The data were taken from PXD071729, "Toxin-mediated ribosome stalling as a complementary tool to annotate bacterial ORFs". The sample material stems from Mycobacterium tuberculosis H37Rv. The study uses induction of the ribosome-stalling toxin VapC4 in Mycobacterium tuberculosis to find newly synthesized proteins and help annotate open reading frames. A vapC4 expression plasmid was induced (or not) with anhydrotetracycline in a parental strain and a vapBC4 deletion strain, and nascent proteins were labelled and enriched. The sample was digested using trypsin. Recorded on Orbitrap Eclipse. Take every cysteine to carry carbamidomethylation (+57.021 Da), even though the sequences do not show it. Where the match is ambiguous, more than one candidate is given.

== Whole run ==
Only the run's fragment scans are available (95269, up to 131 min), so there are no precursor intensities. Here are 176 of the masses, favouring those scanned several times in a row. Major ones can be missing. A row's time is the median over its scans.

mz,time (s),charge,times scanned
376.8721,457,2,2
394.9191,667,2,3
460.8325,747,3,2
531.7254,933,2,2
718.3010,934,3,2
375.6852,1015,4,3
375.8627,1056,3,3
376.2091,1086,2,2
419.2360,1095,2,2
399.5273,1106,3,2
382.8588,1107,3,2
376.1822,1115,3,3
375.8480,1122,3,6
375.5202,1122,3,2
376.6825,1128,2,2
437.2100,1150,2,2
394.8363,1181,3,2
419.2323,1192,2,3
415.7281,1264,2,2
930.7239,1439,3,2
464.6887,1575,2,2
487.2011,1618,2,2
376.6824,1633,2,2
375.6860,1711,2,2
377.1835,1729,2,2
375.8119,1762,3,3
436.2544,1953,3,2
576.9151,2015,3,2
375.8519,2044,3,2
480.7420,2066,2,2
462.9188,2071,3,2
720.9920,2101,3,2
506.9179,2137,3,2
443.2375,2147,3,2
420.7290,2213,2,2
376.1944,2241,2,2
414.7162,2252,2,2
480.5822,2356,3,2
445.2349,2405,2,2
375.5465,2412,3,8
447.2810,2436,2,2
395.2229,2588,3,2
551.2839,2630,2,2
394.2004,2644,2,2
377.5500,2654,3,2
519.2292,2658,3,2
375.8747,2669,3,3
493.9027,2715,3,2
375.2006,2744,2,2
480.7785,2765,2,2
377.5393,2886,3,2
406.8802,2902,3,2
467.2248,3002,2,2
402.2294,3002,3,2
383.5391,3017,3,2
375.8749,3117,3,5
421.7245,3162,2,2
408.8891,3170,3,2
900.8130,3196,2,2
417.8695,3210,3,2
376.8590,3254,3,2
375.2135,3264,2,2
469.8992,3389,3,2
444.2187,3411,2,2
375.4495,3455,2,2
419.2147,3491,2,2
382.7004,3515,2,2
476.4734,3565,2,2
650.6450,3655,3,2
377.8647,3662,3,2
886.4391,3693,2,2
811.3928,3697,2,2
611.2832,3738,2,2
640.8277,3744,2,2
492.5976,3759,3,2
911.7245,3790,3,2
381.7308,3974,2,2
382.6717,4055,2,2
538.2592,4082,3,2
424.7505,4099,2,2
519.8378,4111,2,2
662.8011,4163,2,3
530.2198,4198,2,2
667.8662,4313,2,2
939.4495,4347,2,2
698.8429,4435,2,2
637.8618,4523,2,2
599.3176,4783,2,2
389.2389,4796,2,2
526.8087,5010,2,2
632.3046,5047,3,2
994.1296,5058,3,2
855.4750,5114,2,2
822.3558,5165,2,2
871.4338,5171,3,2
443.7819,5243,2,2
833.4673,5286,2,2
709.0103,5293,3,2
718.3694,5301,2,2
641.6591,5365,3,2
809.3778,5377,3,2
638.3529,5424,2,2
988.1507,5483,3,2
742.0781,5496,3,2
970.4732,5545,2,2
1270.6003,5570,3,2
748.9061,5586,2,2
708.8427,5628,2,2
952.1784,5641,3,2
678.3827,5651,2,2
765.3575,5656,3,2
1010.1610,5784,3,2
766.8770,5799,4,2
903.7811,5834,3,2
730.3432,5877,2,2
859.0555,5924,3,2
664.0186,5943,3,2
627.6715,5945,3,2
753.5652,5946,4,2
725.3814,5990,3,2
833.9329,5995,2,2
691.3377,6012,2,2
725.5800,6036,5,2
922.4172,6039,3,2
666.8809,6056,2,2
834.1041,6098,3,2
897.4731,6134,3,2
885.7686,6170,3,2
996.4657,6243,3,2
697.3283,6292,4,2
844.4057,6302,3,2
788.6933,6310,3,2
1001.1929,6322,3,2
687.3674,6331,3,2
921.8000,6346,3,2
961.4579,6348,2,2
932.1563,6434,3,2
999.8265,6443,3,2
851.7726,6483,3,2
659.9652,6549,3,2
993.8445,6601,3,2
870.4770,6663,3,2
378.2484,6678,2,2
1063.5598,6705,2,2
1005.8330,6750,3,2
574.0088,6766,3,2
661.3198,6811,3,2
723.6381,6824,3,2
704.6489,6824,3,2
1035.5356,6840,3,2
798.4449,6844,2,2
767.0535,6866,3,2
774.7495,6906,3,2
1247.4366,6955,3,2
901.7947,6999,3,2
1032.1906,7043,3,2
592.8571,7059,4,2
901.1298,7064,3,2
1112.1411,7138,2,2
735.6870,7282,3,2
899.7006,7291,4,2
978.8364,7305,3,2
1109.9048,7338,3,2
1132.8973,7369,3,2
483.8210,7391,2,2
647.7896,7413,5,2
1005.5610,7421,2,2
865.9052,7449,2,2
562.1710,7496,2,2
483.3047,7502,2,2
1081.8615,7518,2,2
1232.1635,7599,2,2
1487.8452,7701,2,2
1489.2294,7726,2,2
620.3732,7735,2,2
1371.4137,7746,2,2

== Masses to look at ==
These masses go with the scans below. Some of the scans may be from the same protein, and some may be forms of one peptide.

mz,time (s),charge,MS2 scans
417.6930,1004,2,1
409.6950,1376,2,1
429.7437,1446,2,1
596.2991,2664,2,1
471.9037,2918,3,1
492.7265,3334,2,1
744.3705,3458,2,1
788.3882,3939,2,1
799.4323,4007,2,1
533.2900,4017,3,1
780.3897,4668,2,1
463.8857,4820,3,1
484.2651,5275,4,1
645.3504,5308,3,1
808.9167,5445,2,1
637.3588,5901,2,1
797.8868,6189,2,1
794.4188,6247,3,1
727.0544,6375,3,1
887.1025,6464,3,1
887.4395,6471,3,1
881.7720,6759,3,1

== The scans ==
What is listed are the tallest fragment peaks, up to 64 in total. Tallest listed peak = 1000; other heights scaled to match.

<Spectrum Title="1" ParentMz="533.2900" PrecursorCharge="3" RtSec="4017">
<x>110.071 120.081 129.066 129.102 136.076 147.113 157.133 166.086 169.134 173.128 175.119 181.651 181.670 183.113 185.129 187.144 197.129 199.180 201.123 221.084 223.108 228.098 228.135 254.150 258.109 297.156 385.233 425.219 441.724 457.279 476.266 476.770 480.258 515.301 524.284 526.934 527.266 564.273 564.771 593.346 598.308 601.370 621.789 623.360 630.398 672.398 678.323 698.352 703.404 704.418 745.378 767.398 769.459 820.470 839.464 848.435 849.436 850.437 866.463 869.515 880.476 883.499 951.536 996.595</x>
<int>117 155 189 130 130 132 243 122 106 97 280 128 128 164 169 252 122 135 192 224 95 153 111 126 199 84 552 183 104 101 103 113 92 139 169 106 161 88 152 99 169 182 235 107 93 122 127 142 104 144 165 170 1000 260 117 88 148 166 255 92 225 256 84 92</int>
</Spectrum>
Peak labels:
ion	m/z
y1	147.113
y3++	173.128
y5	601.370
y6	672.398
y7	769.459
y7++	385.233
y8	883.499
y9	996.595
b2	129.066
b3	258.109
y1-H2O	129.102
y8-NH3	866.463
internal PAQ	297.156
internal PAQQV	524.284
Proposed peptide: GAEVSSALNPAQQVVK (confidence 0.99)
Protein: Signal recognition particle protein (ffh, P9WGD7)

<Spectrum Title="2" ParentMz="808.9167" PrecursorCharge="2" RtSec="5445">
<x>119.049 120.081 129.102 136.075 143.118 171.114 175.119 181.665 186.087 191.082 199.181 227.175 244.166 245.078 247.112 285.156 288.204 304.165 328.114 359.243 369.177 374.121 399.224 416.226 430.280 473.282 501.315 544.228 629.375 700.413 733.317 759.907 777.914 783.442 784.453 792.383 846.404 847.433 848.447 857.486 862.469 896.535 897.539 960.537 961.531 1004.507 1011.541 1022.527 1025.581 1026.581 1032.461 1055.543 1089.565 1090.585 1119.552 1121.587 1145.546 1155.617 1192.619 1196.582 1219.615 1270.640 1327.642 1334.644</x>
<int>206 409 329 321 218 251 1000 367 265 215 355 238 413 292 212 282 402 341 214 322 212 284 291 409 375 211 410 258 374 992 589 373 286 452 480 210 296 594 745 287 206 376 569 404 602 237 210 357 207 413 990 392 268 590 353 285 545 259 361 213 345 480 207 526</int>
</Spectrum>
Peak labels:
ion	m/z
y1	175.119
y2	288.204
y3	359.243
y4	430.280
y5	501.315
y6	629.375
y7	700.413
y8	847.433
y9	960.537
y10	1089.565
b2	171.114
b4	399.224
y9-CH4SO	896.535
y10-CH4SO	1025.581
a2	143.118
internal DEE	374.121
Proposed peptide: LGIDEELM[Oxidation]AQAAAIR (confidence 0.99)
Protein: Signal recognition particle protein (ffh, P9WGD7)

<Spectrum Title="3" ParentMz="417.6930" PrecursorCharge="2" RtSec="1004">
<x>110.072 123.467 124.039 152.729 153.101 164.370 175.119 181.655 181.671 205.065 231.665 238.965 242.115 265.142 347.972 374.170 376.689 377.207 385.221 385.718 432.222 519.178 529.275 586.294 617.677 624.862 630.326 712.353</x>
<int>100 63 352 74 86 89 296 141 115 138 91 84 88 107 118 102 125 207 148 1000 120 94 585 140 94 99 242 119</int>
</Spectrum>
Peak labels:
ion	m/z
y1	175.119
y3	432.222
y4	529.275
y4++	265.142
y5	630.326
b2	205.065
b3-CH4SO	242.115
Proposed peptide: GM[Oxidation]TPQER (confidence 0.99)
Protein: Signal recognition particle protein (ffh, P9WGD7)

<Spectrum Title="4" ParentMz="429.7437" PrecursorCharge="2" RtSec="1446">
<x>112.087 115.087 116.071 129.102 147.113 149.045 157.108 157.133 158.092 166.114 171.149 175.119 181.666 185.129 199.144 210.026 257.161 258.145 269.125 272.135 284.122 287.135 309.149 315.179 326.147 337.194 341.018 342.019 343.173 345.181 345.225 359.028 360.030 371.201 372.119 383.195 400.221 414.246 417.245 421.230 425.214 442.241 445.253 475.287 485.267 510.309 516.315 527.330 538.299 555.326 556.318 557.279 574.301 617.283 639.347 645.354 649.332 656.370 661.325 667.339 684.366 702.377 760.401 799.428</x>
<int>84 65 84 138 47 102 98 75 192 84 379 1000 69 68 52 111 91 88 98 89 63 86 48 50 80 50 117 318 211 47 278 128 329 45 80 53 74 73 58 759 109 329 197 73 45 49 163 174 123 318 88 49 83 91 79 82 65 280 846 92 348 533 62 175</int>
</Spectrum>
Peak labels:
ion	m/z
y1	175.119
y3	417.245
y4	516.315
y5	645.354
y6	702.377
b3	343.173
b4	442.241
b5	555.326
b6	684.366
y1-H2O	157.108
y1-NH3	158.092
y2-NH3	287.135
y3-NH3	400.221
b3-NH3	326.147
b4-NH3	425.214
b5-NH3	538.299
b6-NH3	667.339
a3	315.179
a4	414.246
a5	527.330
a6	656.370
p-NH3++	421.230
imm(R-NH3)	112.087
Proposed peptide: RGEVLER (confidence 0.99)
Protein: Probable transcriptional regulatory protein (Rv1167c, O50423)

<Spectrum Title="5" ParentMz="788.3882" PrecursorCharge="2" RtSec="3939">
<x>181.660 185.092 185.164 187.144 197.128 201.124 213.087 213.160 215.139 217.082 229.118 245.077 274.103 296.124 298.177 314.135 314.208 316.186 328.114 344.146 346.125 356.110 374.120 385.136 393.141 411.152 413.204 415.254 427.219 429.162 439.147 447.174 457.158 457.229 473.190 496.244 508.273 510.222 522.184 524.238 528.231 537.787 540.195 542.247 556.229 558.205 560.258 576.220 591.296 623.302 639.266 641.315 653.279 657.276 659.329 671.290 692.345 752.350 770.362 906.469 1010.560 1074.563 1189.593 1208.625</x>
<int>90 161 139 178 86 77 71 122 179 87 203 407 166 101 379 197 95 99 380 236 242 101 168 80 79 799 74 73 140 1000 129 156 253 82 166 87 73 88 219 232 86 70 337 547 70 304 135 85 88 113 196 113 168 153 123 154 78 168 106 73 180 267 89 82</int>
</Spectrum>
Peak labels:
ion	m/z
y5	591.296
y6	692.345
y8	906.469
y10	1074.563
y10++	537.787
y11	1189.593
b3	274.103
y10-CH4SO	1010.560
Proposed peptide: SGEIDPATLTPM[Oxidation]TAR (confidence 0.90)
Protein: Probable transcriptional regulatory protein (Rv1167c, O50423)

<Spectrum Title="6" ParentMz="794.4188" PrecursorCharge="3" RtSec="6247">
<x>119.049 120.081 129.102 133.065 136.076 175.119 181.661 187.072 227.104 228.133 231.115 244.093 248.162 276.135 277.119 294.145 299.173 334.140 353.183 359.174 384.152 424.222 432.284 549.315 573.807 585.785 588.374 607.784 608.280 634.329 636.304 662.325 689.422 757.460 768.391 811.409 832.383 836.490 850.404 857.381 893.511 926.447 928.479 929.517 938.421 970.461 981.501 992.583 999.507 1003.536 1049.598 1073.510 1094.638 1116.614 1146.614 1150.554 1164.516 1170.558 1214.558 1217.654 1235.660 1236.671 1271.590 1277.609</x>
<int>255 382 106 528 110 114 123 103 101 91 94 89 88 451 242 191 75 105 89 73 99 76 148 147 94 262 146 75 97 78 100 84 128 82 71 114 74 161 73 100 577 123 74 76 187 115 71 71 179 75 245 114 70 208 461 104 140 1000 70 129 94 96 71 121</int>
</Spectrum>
Peak labels:
ion	m/z
y2	248.162
y4	432.284
y6	588.374
y7	689.422
y8	836.490
y9	893.511
y10	992.583
y11	1049.598
y13	1235.660
b3	299.173
b10	928.479
b11	999.507
y1-H2O	129.102
y13-H2O	1217.654
b8-H2O	768.391
b11-H2O	981.501
internal GVA	228.133
internal GEG	244.093
internal AFG	276.135
internal FGE	334.140
imm(F)	120.081
y13 M+1	1236.671
Proposed peptide: IGQDAVTTAAAFGEGVGFTGVALTK (confidence 0.99)
Protein: Signal recognition particle protein (ffh, P9WGD7)
Further peaks fit a co-eluting peptide: SGSSTPFDFDGFLGR (2+), giving y1 175.119, y5 549.315, y7 811.409, y8 926.447, y9 1073.510, y10 1170.558

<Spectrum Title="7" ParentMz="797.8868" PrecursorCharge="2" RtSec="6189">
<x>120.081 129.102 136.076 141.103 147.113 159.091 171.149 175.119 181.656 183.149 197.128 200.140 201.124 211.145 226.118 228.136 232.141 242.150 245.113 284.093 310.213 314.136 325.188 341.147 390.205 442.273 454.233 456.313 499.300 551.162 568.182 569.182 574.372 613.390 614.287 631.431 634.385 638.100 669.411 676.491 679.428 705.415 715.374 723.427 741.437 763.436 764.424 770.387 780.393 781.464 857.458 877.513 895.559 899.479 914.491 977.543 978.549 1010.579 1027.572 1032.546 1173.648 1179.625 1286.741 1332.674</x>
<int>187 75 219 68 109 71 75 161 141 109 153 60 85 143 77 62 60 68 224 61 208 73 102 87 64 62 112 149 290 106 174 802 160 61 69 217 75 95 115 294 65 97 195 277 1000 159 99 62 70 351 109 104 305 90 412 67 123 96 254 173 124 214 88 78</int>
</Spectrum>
Peak labels:
ion	m/z
y1	175.119
y2	232.141
y5	499.300
y7	669.411
y9	857.458
y10	914.491
y11	1027.572
y14	1332.674
Proposed peptide: MMSSMLGGMGIPGIGR (confidence 0.90)
Protein: Signal recognition particle protein (ffh, P9WGD7)

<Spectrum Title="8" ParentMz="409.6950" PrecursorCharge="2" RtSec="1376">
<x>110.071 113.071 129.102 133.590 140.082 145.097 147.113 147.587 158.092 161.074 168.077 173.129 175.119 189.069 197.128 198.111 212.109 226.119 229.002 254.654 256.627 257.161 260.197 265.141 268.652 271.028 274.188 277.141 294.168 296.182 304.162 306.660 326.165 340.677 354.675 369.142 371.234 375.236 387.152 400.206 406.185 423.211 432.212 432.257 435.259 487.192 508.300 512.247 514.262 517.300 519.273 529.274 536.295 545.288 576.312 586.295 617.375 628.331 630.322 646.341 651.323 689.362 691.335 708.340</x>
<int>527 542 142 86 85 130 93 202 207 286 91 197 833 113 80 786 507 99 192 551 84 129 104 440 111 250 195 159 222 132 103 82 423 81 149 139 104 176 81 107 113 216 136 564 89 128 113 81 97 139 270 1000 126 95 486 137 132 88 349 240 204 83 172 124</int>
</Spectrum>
Against scan 3, the neutral mass is about 16.00 Da lighter. The peaks in common include scan 3's y1, y4, y4++ and y5. Moved by the same mass: scan 3's b2 to 189.069.
Peak labels:
ion	m/z
y1	175.119
y2	304.162
y4	529.274
y4++	265.141
y5	630.322
b2	189.069
y1-NH3	158.092
y4-NH3	512.247
y4-NH3++	256.627
y5-H2O++	306.660
a2	161.074
Proposed peptide: GMTPQER (confidence 0.98)
Protein: Signal recognition particle protein (ffh, P9WGD7)

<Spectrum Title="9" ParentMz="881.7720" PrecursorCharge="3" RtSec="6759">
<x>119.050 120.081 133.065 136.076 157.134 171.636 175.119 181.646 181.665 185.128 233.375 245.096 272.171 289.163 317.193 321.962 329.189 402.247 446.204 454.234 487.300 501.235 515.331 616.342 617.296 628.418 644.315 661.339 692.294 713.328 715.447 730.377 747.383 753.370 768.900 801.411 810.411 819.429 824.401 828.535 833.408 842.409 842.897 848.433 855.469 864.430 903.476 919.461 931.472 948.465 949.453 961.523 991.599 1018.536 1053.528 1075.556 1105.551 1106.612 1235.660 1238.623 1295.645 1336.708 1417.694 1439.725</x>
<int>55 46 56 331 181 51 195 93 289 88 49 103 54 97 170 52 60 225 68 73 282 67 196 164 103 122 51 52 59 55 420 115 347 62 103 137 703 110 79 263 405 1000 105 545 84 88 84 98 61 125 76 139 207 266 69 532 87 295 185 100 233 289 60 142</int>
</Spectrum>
Peak labels:
ion	m/z
y1	175.119
y3	317.193
y5	487.300
y6	616.342
y7	747.383
y8	848.433
y9	961.523
y10	1018.536
y11	1075.556
y12	1238.623
y13	1295.645
b2	185.128
b8	819.429
b9	948.465
b6-H2O	617.296
b7-H2O	730.377
b8-H2O	801.411
a2	157.134
imm(Y)	136.076
Proposed peptide: ALYDATLAELESAGYGGLTMEGIAAR (confidence 0.99)
Protein: Probable transcriptional regulatory protein (Rv1167c, O50423)

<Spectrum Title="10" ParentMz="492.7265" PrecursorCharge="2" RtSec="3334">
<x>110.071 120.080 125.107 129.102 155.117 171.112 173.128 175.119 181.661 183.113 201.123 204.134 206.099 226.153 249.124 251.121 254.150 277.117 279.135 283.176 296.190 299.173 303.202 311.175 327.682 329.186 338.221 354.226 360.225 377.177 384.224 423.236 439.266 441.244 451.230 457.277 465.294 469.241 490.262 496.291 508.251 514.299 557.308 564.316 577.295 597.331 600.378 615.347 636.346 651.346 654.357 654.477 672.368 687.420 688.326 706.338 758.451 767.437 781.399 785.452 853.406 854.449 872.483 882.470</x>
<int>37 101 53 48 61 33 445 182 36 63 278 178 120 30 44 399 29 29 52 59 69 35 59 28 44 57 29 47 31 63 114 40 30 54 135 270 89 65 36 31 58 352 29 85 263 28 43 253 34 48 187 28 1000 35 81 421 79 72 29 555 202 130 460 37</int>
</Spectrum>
Peak labels:
ion	m/z
y1	175.119
y3	377.177
y4	490.262
y5	577.295
y6	706.338
y7	853.406
y6-H2O	688.326
a2	251.121
imm(F)	120.080
Proposed peptide: MFESLSDR (confidence 0.99)
Protein: Signal recognition particle protein (ffh, P9WGD7)
Further peaks fit a co-eluting peptide: LSLGTGPGVGK (2+), giving b2 201.123, y2 204.134, y3 303.202, y4 360.225, y5 457.277, y6 514.299, y7 615.347, y8 672.368, y9 785.452, y10 872.483

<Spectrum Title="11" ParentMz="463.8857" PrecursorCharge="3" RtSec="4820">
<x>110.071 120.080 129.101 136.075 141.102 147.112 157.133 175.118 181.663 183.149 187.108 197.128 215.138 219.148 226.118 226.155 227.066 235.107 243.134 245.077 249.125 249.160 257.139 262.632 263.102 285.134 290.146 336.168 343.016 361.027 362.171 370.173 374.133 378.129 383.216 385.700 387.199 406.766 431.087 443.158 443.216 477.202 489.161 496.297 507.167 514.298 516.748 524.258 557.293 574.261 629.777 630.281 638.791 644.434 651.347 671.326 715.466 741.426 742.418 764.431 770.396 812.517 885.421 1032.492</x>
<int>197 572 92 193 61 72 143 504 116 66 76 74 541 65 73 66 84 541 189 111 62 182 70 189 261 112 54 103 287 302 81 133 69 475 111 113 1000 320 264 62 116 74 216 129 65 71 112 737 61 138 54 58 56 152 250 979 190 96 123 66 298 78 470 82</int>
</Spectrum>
Peak labels:
ion	m/z
y1	175.118
y2	290.146
y3	387.199
y4	524.258
y4++	262.632
y5	671.326
y5++	336.168
y6	770.396
y6++	385.700
y7	885.421
y7++	443.216
y8	1032.492
y8++	516.748
y9++	574.261
b2	243.134
y3-NH3	370.173
y10-H2O++	629.777
a2	215.138
internal ED-H2O	227.066
internal DF-CO	235.107
internal ED	245.077
internal FH-CO	257.139
internal DF	263.102
internal FH	285.134
internal FDV	362.171
internal DFD	378.129
imm(H)	110.071
imm(F)	120.080
y10-H2O++ M+1	630.281
Proposed peptide: LEDFDVFHPDR (confidence 0.99)
Protein: Signal recognition particle protein (ffh, P9WGD7)

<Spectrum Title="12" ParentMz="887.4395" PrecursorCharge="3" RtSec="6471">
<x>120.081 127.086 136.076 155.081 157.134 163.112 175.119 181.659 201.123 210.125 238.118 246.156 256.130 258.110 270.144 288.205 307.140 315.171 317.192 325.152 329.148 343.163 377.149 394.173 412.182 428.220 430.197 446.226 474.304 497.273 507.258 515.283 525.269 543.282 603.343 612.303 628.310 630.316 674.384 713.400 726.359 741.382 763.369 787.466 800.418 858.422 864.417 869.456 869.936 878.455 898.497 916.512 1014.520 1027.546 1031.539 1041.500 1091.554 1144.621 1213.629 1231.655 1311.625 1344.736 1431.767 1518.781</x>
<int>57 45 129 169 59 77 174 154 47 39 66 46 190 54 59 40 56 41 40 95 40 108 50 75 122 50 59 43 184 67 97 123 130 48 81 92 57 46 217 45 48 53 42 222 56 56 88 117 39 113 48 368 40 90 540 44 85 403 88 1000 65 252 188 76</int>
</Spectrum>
Peak labels:
ion	m/z
y1	175.119
y2	246.156
y3	317.192
y7	763.369
y8	864.417
y11	1091.554
y13	1311.625
y8-CH4SO	800.418
y11-CH4SO	1027.546
y15-H2O++	726.359
a2	157.134
imm(Y)	136.076
Proposed peptide: ALYDATLAELESAGYGGLTM[Oxidation]EGIAAR via the M+1 peak (confidence 0.75)
Protein: Probable transcriptional regulatory protein (Rv1167c, O50423), if the peptide is right

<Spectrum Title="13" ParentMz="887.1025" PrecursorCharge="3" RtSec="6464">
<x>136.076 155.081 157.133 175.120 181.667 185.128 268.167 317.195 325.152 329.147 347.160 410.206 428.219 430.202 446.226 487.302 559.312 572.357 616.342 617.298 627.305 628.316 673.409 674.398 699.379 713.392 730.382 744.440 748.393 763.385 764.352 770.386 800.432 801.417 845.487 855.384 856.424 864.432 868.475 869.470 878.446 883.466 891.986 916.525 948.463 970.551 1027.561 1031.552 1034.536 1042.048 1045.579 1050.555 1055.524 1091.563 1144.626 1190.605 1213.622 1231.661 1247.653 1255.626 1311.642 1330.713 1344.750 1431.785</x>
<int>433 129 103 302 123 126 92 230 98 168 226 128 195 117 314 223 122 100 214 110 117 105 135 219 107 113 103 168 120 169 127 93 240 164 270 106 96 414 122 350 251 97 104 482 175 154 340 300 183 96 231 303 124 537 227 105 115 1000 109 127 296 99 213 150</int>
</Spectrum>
Against scan 9, the neutral mass is about 15.99 Da heavier. Recurring here: that scan's b2, b9, y1, y3, y5 and y6. Moved by the same mass: scan 9's y7 to 763.385, y8 to 864.432, y10 to 1034.536, y11 to 1091.563, y13 to 1311.642.
Peak labels:
ion	m/z
y1	175.120
y3	317.195
y5	487.302
y6	616.342
y7	763.385
y8	864.432
y10	1034.536
y11	1091.563
y13	1311.642
y17++	856.424
b2	185.128
b7	748.393
b9	948.463
b11	1190.605
y7-CH4SO	699.379
y8-CH4SO	800.432
y11-CH4SO	1027.561
y13-CH4SO	1247.653
b6-H2O	617.298
b7-H2O	730.382
b8-H2O	801.417
a2	157.133
imm(Y)	136.076
Proposed peptide: ALYDATLAELESAGYGGLTM[Oxidation]EGIAAR (confidence 0.99)
Protein: Probable transcriptional regulatory protein (Rv1167c, O50423)

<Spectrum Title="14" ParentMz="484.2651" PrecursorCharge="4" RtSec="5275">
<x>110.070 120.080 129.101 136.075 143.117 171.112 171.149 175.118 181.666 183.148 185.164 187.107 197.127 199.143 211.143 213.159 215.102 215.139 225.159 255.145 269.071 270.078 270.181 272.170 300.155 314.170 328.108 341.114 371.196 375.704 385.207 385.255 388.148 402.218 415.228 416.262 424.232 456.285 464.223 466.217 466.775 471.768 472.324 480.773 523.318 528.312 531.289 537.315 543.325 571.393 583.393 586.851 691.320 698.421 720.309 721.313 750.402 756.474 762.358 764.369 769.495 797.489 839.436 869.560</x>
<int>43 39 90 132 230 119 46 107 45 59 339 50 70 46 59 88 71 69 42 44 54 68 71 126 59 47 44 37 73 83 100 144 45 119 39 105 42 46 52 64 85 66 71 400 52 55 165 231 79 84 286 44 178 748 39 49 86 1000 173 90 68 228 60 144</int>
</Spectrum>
Peak labels:
ion	m/z
y1	175.118
y3	416.262
y4	531.289
y5	691.320
y6	762.358
b7	750.402
b7++	375.704
b8++	424.232
b9++	480.773
b10++	537.315
b11++	586.851
b8-H2O++	415.228
b9-H2O++	471.768
b10-H2O++	528.312
imm(H)	110.070
Proposed peptide: LRGQGHTPLLVACDLQR (confidence 0.99)
Protein: Signal recognition particle protein (ffh, P9WGD7)

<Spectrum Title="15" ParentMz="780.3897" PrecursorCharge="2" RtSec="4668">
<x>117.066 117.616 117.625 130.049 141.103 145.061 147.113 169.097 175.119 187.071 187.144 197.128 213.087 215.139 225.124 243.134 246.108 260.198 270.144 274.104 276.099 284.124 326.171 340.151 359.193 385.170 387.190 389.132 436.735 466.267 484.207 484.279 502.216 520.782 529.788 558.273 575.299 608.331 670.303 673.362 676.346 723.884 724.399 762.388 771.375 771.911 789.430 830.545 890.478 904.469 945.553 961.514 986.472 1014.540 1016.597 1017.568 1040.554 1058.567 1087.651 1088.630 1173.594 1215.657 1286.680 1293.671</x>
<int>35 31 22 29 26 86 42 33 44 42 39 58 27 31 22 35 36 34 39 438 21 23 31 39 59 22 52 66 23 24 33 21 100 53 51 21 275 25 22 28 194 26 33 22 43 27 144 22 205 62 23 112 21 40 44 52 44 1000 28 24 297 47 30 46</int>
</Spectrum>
Compared with scan 5, the neutral mass is about 16.00 Da lighter. Shared peaks include that scan's b3. Moved by the same mass, divided by the ion's charge: that scan's y5 to 575.299, y6 to 676.346, y8 to 890.478, y10 to 1058.567, y10++ to 529.788.
Peak labels:
ion	m/z
y1	175.119
y5	575.299
y6	676.346
y7	789.430
y8	890.478
y9	961.514
y10	1058.567
y10++	529.788
y11	1173.594
y12	1286.680
b2	145.061
b3	274.104
b4	387.190
b5	502.216
b7	670.303
y5-NH3	558.273
y8-H2O++	436.735
y10-H2O	1040.554
y10-H2O++	520.782
b5-H2O	484.207
a2	117.066
a3	246.108
a4	359.193
internal PA-CO	141.103
internal PA	169.097
internal GE	187.071
internal TL-CO	187.144
internal TL-H2O	197.128
internal DP	213.087
internal TL	215.139
internal EI-H2O	225.124
internal EI	243.134
internal PAT	270.144
internal DPA	284.124
internal IDP	326.171
internal DPAT	385.170
internal PATLT	484.279
Proposed peptide: SGEIDPATLTPMTAR (confidence 0.99)
Protein: Probable transcriptional regulatory protein (Rv1167c, O50423)

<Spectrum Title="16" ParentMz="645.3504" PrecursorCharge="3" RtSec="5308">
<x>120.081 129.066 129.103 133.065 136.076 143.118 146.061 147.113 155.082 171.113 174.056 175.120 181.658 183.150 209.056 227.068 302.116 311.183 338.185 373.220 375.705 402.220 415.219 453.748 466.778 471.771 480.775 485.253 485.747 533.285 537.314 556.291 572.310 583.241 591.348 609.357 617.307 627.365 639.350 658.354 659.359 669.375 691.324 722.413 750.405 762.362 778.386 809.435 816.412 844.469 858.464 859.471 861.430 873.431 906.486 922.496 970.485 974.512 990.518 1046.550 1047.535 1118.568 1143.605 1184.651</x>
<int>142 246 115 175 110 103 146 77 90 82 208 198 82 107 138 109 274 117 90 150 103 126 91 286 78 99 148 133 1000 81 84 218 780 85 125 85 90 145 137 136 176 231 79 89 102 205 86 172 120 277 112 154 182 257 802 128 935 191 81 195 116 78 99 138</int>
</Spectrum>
The same neutral mass as scan 14, at another charge. Shared peaks include that scan's b7, b7++, b9++, b10++, y1, y5 and y6.
Peak labels:
ion	m/z
y1	175.120
y5	691.324
y6	762.362
y7	861.430
y8	974.512
y10	1184.651
b7	750.405
b7++	375.705
b9++	480.775
b10++	537.314
b9-H2O++	471.771
a7	722.413
p-H2O+++	639.350
Proposed peptide: LRGQGHTPLLVACDLQR (confidence 0.90)
Protein: Signal recognition particle protein (ffh, P9WGD7)

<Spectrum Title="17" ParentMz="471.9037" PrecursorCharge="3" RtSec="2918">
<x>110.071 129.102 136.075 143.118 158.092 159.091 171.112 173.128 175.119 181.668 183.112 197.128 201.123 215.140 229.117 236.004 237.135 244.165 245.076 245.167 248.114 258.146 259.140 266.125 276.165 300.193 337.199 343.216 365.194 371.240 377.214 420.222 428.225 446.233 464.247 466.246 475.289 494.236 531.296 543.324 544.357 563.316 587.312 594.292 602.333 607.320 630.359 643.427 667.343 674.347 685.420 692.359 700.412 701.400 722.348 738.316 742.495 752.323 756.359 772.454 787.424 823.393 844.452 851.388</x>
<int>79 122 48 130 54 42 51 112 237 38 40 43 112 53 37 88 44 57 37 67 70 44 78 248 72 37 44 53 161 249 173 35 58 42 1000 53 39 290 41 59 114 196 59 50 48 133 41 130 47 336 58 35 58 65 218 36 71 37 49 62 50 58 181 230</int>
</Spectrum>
Peak labels:
ion	m/z
y1	175.119
y2	276.165
y3	377.214
y4	464.247
y5	563.316
y6	692.359
b3	266.125
b4	365.194
b5	494.236
b6	607.320
b7	722.348
b8	851.388
y1-NH3	158.092
y2-NH3	259.140
y4-H2O	446.233
y6-H2O	674.347
b3-H2O	248.114
a4	337.199
a8	823.393
internal VE-CO	201.123
internal VE	229.117
internal HV	237.135
internal DE	245.076
imm(H)	110.071
Proposed peptide: GAHVELDEVSTTR (confidence 0.99)
Protein: Diacylglycerol kinase (dagK, P9WP29)

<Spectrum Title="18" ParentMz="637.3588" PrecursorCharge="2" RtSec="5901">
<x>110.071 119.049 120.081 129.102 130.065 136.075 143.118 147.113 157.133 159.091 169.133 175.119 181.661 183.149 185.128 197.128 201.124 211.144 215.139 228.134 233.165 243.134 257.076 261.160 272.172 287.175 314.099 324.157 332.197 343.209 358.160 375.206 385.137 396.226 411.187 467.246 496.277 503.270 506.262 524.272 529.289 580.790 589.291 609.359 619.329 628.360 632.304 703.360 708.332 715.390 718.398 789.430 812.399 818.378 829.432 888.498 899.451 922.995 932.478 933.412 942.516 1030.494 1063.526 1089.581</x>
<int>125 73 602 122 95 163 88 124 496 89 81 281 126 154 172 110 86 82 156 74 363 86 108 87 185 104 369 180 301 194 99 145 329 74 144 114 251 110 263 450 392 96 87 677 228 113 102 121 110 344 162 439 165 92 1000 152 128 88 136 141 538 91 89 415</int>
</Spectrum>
Peak labels:
ion	m/z
y1	175.119
y2	272.172
y3	343.209
y4	529.289
y5	628.360
y6	715.390
y7	829.432
y8	942.516
y9	1089.581
b2	185.128
b3	332.197
y7-NH3	812.399
a2	157.133
internal IN	228.134
internal IF-CO	233.165
internal IF	261.160
internal FIN	375.206
imm(F)	120.081
imm(W)	159.091
Proposed peptide: AIFINSVWAPR (confidence 0.99)
Protein: Probable transcriptional regulatory protein (Rv1167c, O50423)

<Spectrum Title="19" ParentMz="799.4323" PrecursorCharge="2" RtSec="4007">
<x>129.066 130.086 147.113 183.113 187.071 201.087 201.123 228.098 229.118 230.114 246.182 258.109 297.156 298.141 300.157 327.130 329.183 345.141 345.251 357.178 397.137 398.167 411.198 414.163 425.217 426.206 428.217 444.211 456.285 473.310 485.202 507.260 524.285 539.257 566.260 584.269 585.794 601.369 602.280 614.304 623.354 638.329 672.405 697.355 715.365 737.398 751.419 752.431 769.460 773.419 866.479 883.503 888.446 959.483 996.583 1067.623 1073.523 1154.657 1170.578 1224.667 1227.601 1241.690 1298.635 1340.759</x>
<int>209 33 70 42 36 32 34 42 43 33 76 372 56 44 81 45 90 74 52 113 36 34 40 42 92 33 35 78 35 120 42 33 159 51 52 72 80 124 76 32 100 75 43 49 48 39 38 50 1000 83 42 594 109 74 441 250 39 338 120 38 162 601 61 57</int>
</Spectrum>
Same neutral mass as scan 1, at another charge and at about the same time. Recurring here: scan 1's b2, b3, y1, y5, y6, y7, y8 and y9.
Peak labels:
ion	m/z
y1	147.113
y2	246.182
y3	345.251
y4	473.310
y5	601.369
y6	672.405
y7	769.460
y8	883.503
y9	996.583
y10	1067.623
y11	1154.657
y12	1241.690
y13	1340.759
b2	129.066
b3	258.109
b4	357.178
b5	444.211
b7	602.280
b8	715.365
y1-NH3	130.086
y4-NH3	456.285
y7-NH3	752.431
y8-NH3	866.479
y12-NH3	1224.667
b7-H2O	584.269
b8-H2O	697.355
a3	230.114
a4	329.183
internal AE	201.087
internal EV-CO	201.123
internal EV	229.118
internal PAQ	297.156
internal NPAQ	411.198
internal PAQQ	425.217
internal PAQQV	524.285
internal PAQQVV	623.354
Proposed peptide: GAEVSSALNPAQQVVK (confidence 0.99)
Protein: Signal recognition particle protein (ffh, P9WGD7)
Further peaks fit a co-eluting peptide: GEIAGPNADGDDVLVR (2+), giving b2 187.071, b3 300.157, b5 428.217, y7 773.419, y8 888.446, y9 959.483, y10 1073.523, y11 1170.578, y12 1227.601, y13 1298.635

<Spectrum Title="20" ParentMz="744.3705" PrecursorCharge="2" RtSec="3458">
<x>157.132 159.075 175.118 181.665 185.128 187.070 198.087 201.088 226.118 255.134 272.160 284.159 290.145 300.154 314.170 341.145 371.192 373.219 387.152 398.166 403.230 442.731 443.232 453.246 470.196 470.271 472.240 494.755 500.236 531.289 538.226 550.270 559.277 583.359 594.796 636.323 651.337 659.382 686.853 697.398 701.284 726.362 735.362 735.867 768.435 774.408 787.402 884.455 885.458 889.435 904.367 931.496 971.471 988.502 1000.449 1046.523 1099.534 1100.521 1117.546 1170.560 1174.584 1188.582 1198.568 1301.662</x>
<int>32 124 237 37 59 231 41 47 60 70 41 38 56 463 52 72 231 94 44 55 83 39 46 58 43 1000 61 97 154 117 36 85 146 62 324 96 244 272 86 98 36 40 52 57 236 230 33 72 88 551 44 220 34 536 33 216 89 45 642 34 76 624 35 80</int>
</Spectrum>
Peak labels:
ion	m/z
y1	175.118
y2	290.145
y3	403.230
y4	531.289
y5	659.382
y6	774.408
y7	889.435
y8	988.502
y8++	494.755
y9	1117.546
y9++	559.277
y10	1188.582
y10++	594.796
y11	1301.662
y11++	651.337
y12++	686.853
b2	187.070
b3	300.154
b4	371.192
b5	500.236
y8-NH3	971.471
y9-H2O	1099.534
y9-NH3	1100.521
y9-H2O++	550.270
a2	159.075
a3	272.160
a5	472.240
p-H2O++	735.362
internal AL-CO	157.132
internal AL	185.128
internal AE	201.088
internal LAE	314.170
p-H2O++ M+1	735.867
Proposed peptide: DALAEVDDKQLDR (confidence 0.99)
Protein: Signal recognition particle protein (ffh, P9WGD7)
Further peaks fit a co-eluting peptide: ASGPQDYANIPPTR (2+), giving y3 373.219, y4 470.271, y5 583.359, y6 697.398, y7 768.435, y8 931.496, y9 1046.523, y10 1174.584

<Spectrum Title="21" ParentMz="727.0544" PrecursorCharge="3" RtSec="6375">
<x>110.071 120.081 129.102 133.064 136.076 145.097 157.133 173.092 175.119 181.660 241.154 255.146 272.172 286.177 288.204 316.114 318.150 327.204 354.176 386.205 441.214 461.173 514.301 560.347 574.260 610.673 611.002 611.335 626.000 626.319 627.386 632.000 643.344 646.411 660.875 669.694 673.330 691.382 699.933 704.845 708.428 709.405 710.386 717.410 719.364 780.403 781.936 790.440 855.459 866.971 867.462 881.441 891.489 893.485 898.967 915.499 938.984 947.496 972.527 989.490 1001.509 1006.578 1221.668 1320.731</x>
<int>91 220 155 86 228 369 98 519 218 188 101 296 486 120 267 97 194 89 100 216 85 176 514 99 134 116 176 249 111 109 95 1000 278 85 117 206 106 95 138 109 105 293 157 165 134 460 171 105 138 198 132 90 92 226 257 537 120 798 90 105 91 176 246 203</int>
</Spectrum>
Peak labels:
ion	m/z
y1	175.119
y2	288.204
y4	514.301
y5	643.344
y6	780.403
y7	893.485
y8	1006.578
y10	1221.668
y10++	611.335
y11	1320.731
y11++	660.875
y12++	717.410
y13++	781.936
y14++	855.459
y15++	898.967
y16++	947.496
y16+++	632.000
y17+++	669.694
b2	173.092
b3	286.177
y5-NH3	626.319
y15-CH4SO++	866.971
y16-CH4SO++	915.499
y16-NH3++	938.984
a2	145.097
internal PSM[Oxidation]E	461.173
internal PSM[Oxidation]EI	574.260
internal PSM[Oxidation]EIV	673.330
imm(H)	110.071
Proposed peptide: TALPSM[Oxidation]EIVSQLLHEPELR (confidence 0.99)
Protein: Probable transcriptional regulatory protein (Rv1167c, O50423)

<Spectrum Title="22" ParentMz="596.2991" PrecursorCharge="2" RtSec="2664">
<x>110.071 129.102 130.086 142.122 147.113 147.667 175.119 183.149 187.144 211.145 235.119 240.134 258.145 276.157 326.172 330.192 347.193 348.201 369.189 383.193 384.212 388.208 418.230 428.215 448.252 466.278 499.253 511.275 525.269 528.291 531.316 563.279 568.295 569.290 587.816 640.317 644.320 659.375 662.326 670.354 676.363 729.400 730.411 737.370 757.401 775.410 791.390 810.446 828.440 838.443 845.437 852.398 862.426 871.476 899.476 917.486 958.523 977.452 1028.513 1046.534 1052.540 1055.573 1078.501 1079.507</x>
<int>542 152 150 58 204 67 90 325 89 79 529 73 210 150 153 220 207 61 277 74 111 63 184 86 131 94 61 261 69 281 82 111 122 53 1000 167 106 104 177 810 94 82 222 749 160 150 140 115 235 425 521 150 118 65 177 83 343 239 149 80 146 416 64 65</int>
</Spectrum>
Peak labels:
ion	m/z
y1	175.119
y4	448.252
y5	563.279
y6	676.363
y7	791.390
y8	862.426
y9	977.452
y10	1078.501
b4-H2O	383.193
a2	187.144
y10 M+1	1079.507
Proposed peptide: LTDADIDATTR (confidence 0.90)
Protein: Signal recognition particle protein (ffh, P9WGD7)
Further peaks fit a co-eluting peptide: HPIDAGALAAEK (2+), giving y1 147.113, b2 235.119, y2 276.157, y3 347.193, b3 348.201, y4 418.230, y5 531.316, y7 659.375, b7 662.326, y8 730.411, b8 775.410, y9 845.437, b10 917.486, y10 958.523, b11 1046.534, y11 1055.573

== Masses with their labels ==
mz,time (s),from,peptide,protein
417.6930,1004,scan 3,GM[Oxidation]TPQER,ffh
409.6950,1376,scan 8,GMTPQER,ffh
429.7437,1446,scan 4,RGEVLER,Probable transcriptional regulatory protein (O50423)
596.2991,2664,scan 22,LTDADIDATTR,ffh
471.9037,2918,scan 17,GAHVELDEVSTTR,dagK
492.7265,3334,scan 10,MFESLSDR,ffh
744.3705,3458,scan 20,DALAEVDDKQLDR,ffh
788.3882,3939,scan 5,SGEIDPATLTPM[Oxidation]TAR,Probable transcriptional regulatory protein (O50423)
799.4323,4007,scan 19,GAEVSSALNPAQQVVK,ffh
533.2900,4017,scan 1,GAEVSSALNPAQQVVK,ffh
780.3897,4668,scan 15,SGEIDPATLTPMTAR,Probable transcriptional regulatory protein (O50423)
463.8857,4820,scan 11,LEDFDVFHPDR,ffh
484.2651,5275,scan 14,LRGQGHTPLLVACDLQR,ffh
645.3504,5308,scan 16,LRGQGHTPLLVACDLQR,ffh
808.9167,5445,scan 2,LGIDEELM[Oxidation]AQAAAIR,ffh
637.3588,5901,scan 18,AIFINSVWAPR,Probable transcriptional regulatory protein (O50423)
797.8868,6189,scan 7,MMSSMLGGMGIPGIGR,ffh
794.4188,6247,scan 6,IGQDAVTTAAAFGEGVGFTGVALTK,ffh
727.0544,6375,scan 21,TALPSM[Oxidation]EIVSQLLHEPELR,Probable transcriptional regulatory protein (O50423)
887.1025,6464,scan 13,ALYDATLAELESAGYGGLTM[Oxidation]EGIAAR,Probable transcriptional regulatory protein (O50423)
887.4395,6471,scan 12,ALYDATLAELESAGYGGLTM[Oxidation]EGIAAR via the M+1 peak (uncertain),"Probable transcriptional regulatory protein (O50423), if the peptide is right"
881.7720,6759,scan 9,ALYDATLAELESAGYGGLTMEGIAAR,Probable transcriptional regulatory protein (O50423)

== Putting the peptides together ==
- Scans 1, 2, 3, 6, 7, 8, 10, 11, 14, 16, 19, 20 and 22: 10 peptides of Signal recognition particle protein (ffh, P9WGD7). These scans cover residues 1-8, 22-32, 61-76, 124-140, 201-215, 231-255, 285-295, 367-379, 386-392 and 430-445 of its 525 residues.
- Scans 4, 5, 9, 13, 15, 18 and 21: 5 peptides of Probable transcriptional regulatory protein (Rv1167c, O50423). These scans cover residues 15-47, 105-134 and 148-162 of its 201 residues. Scan 12 may belong here too.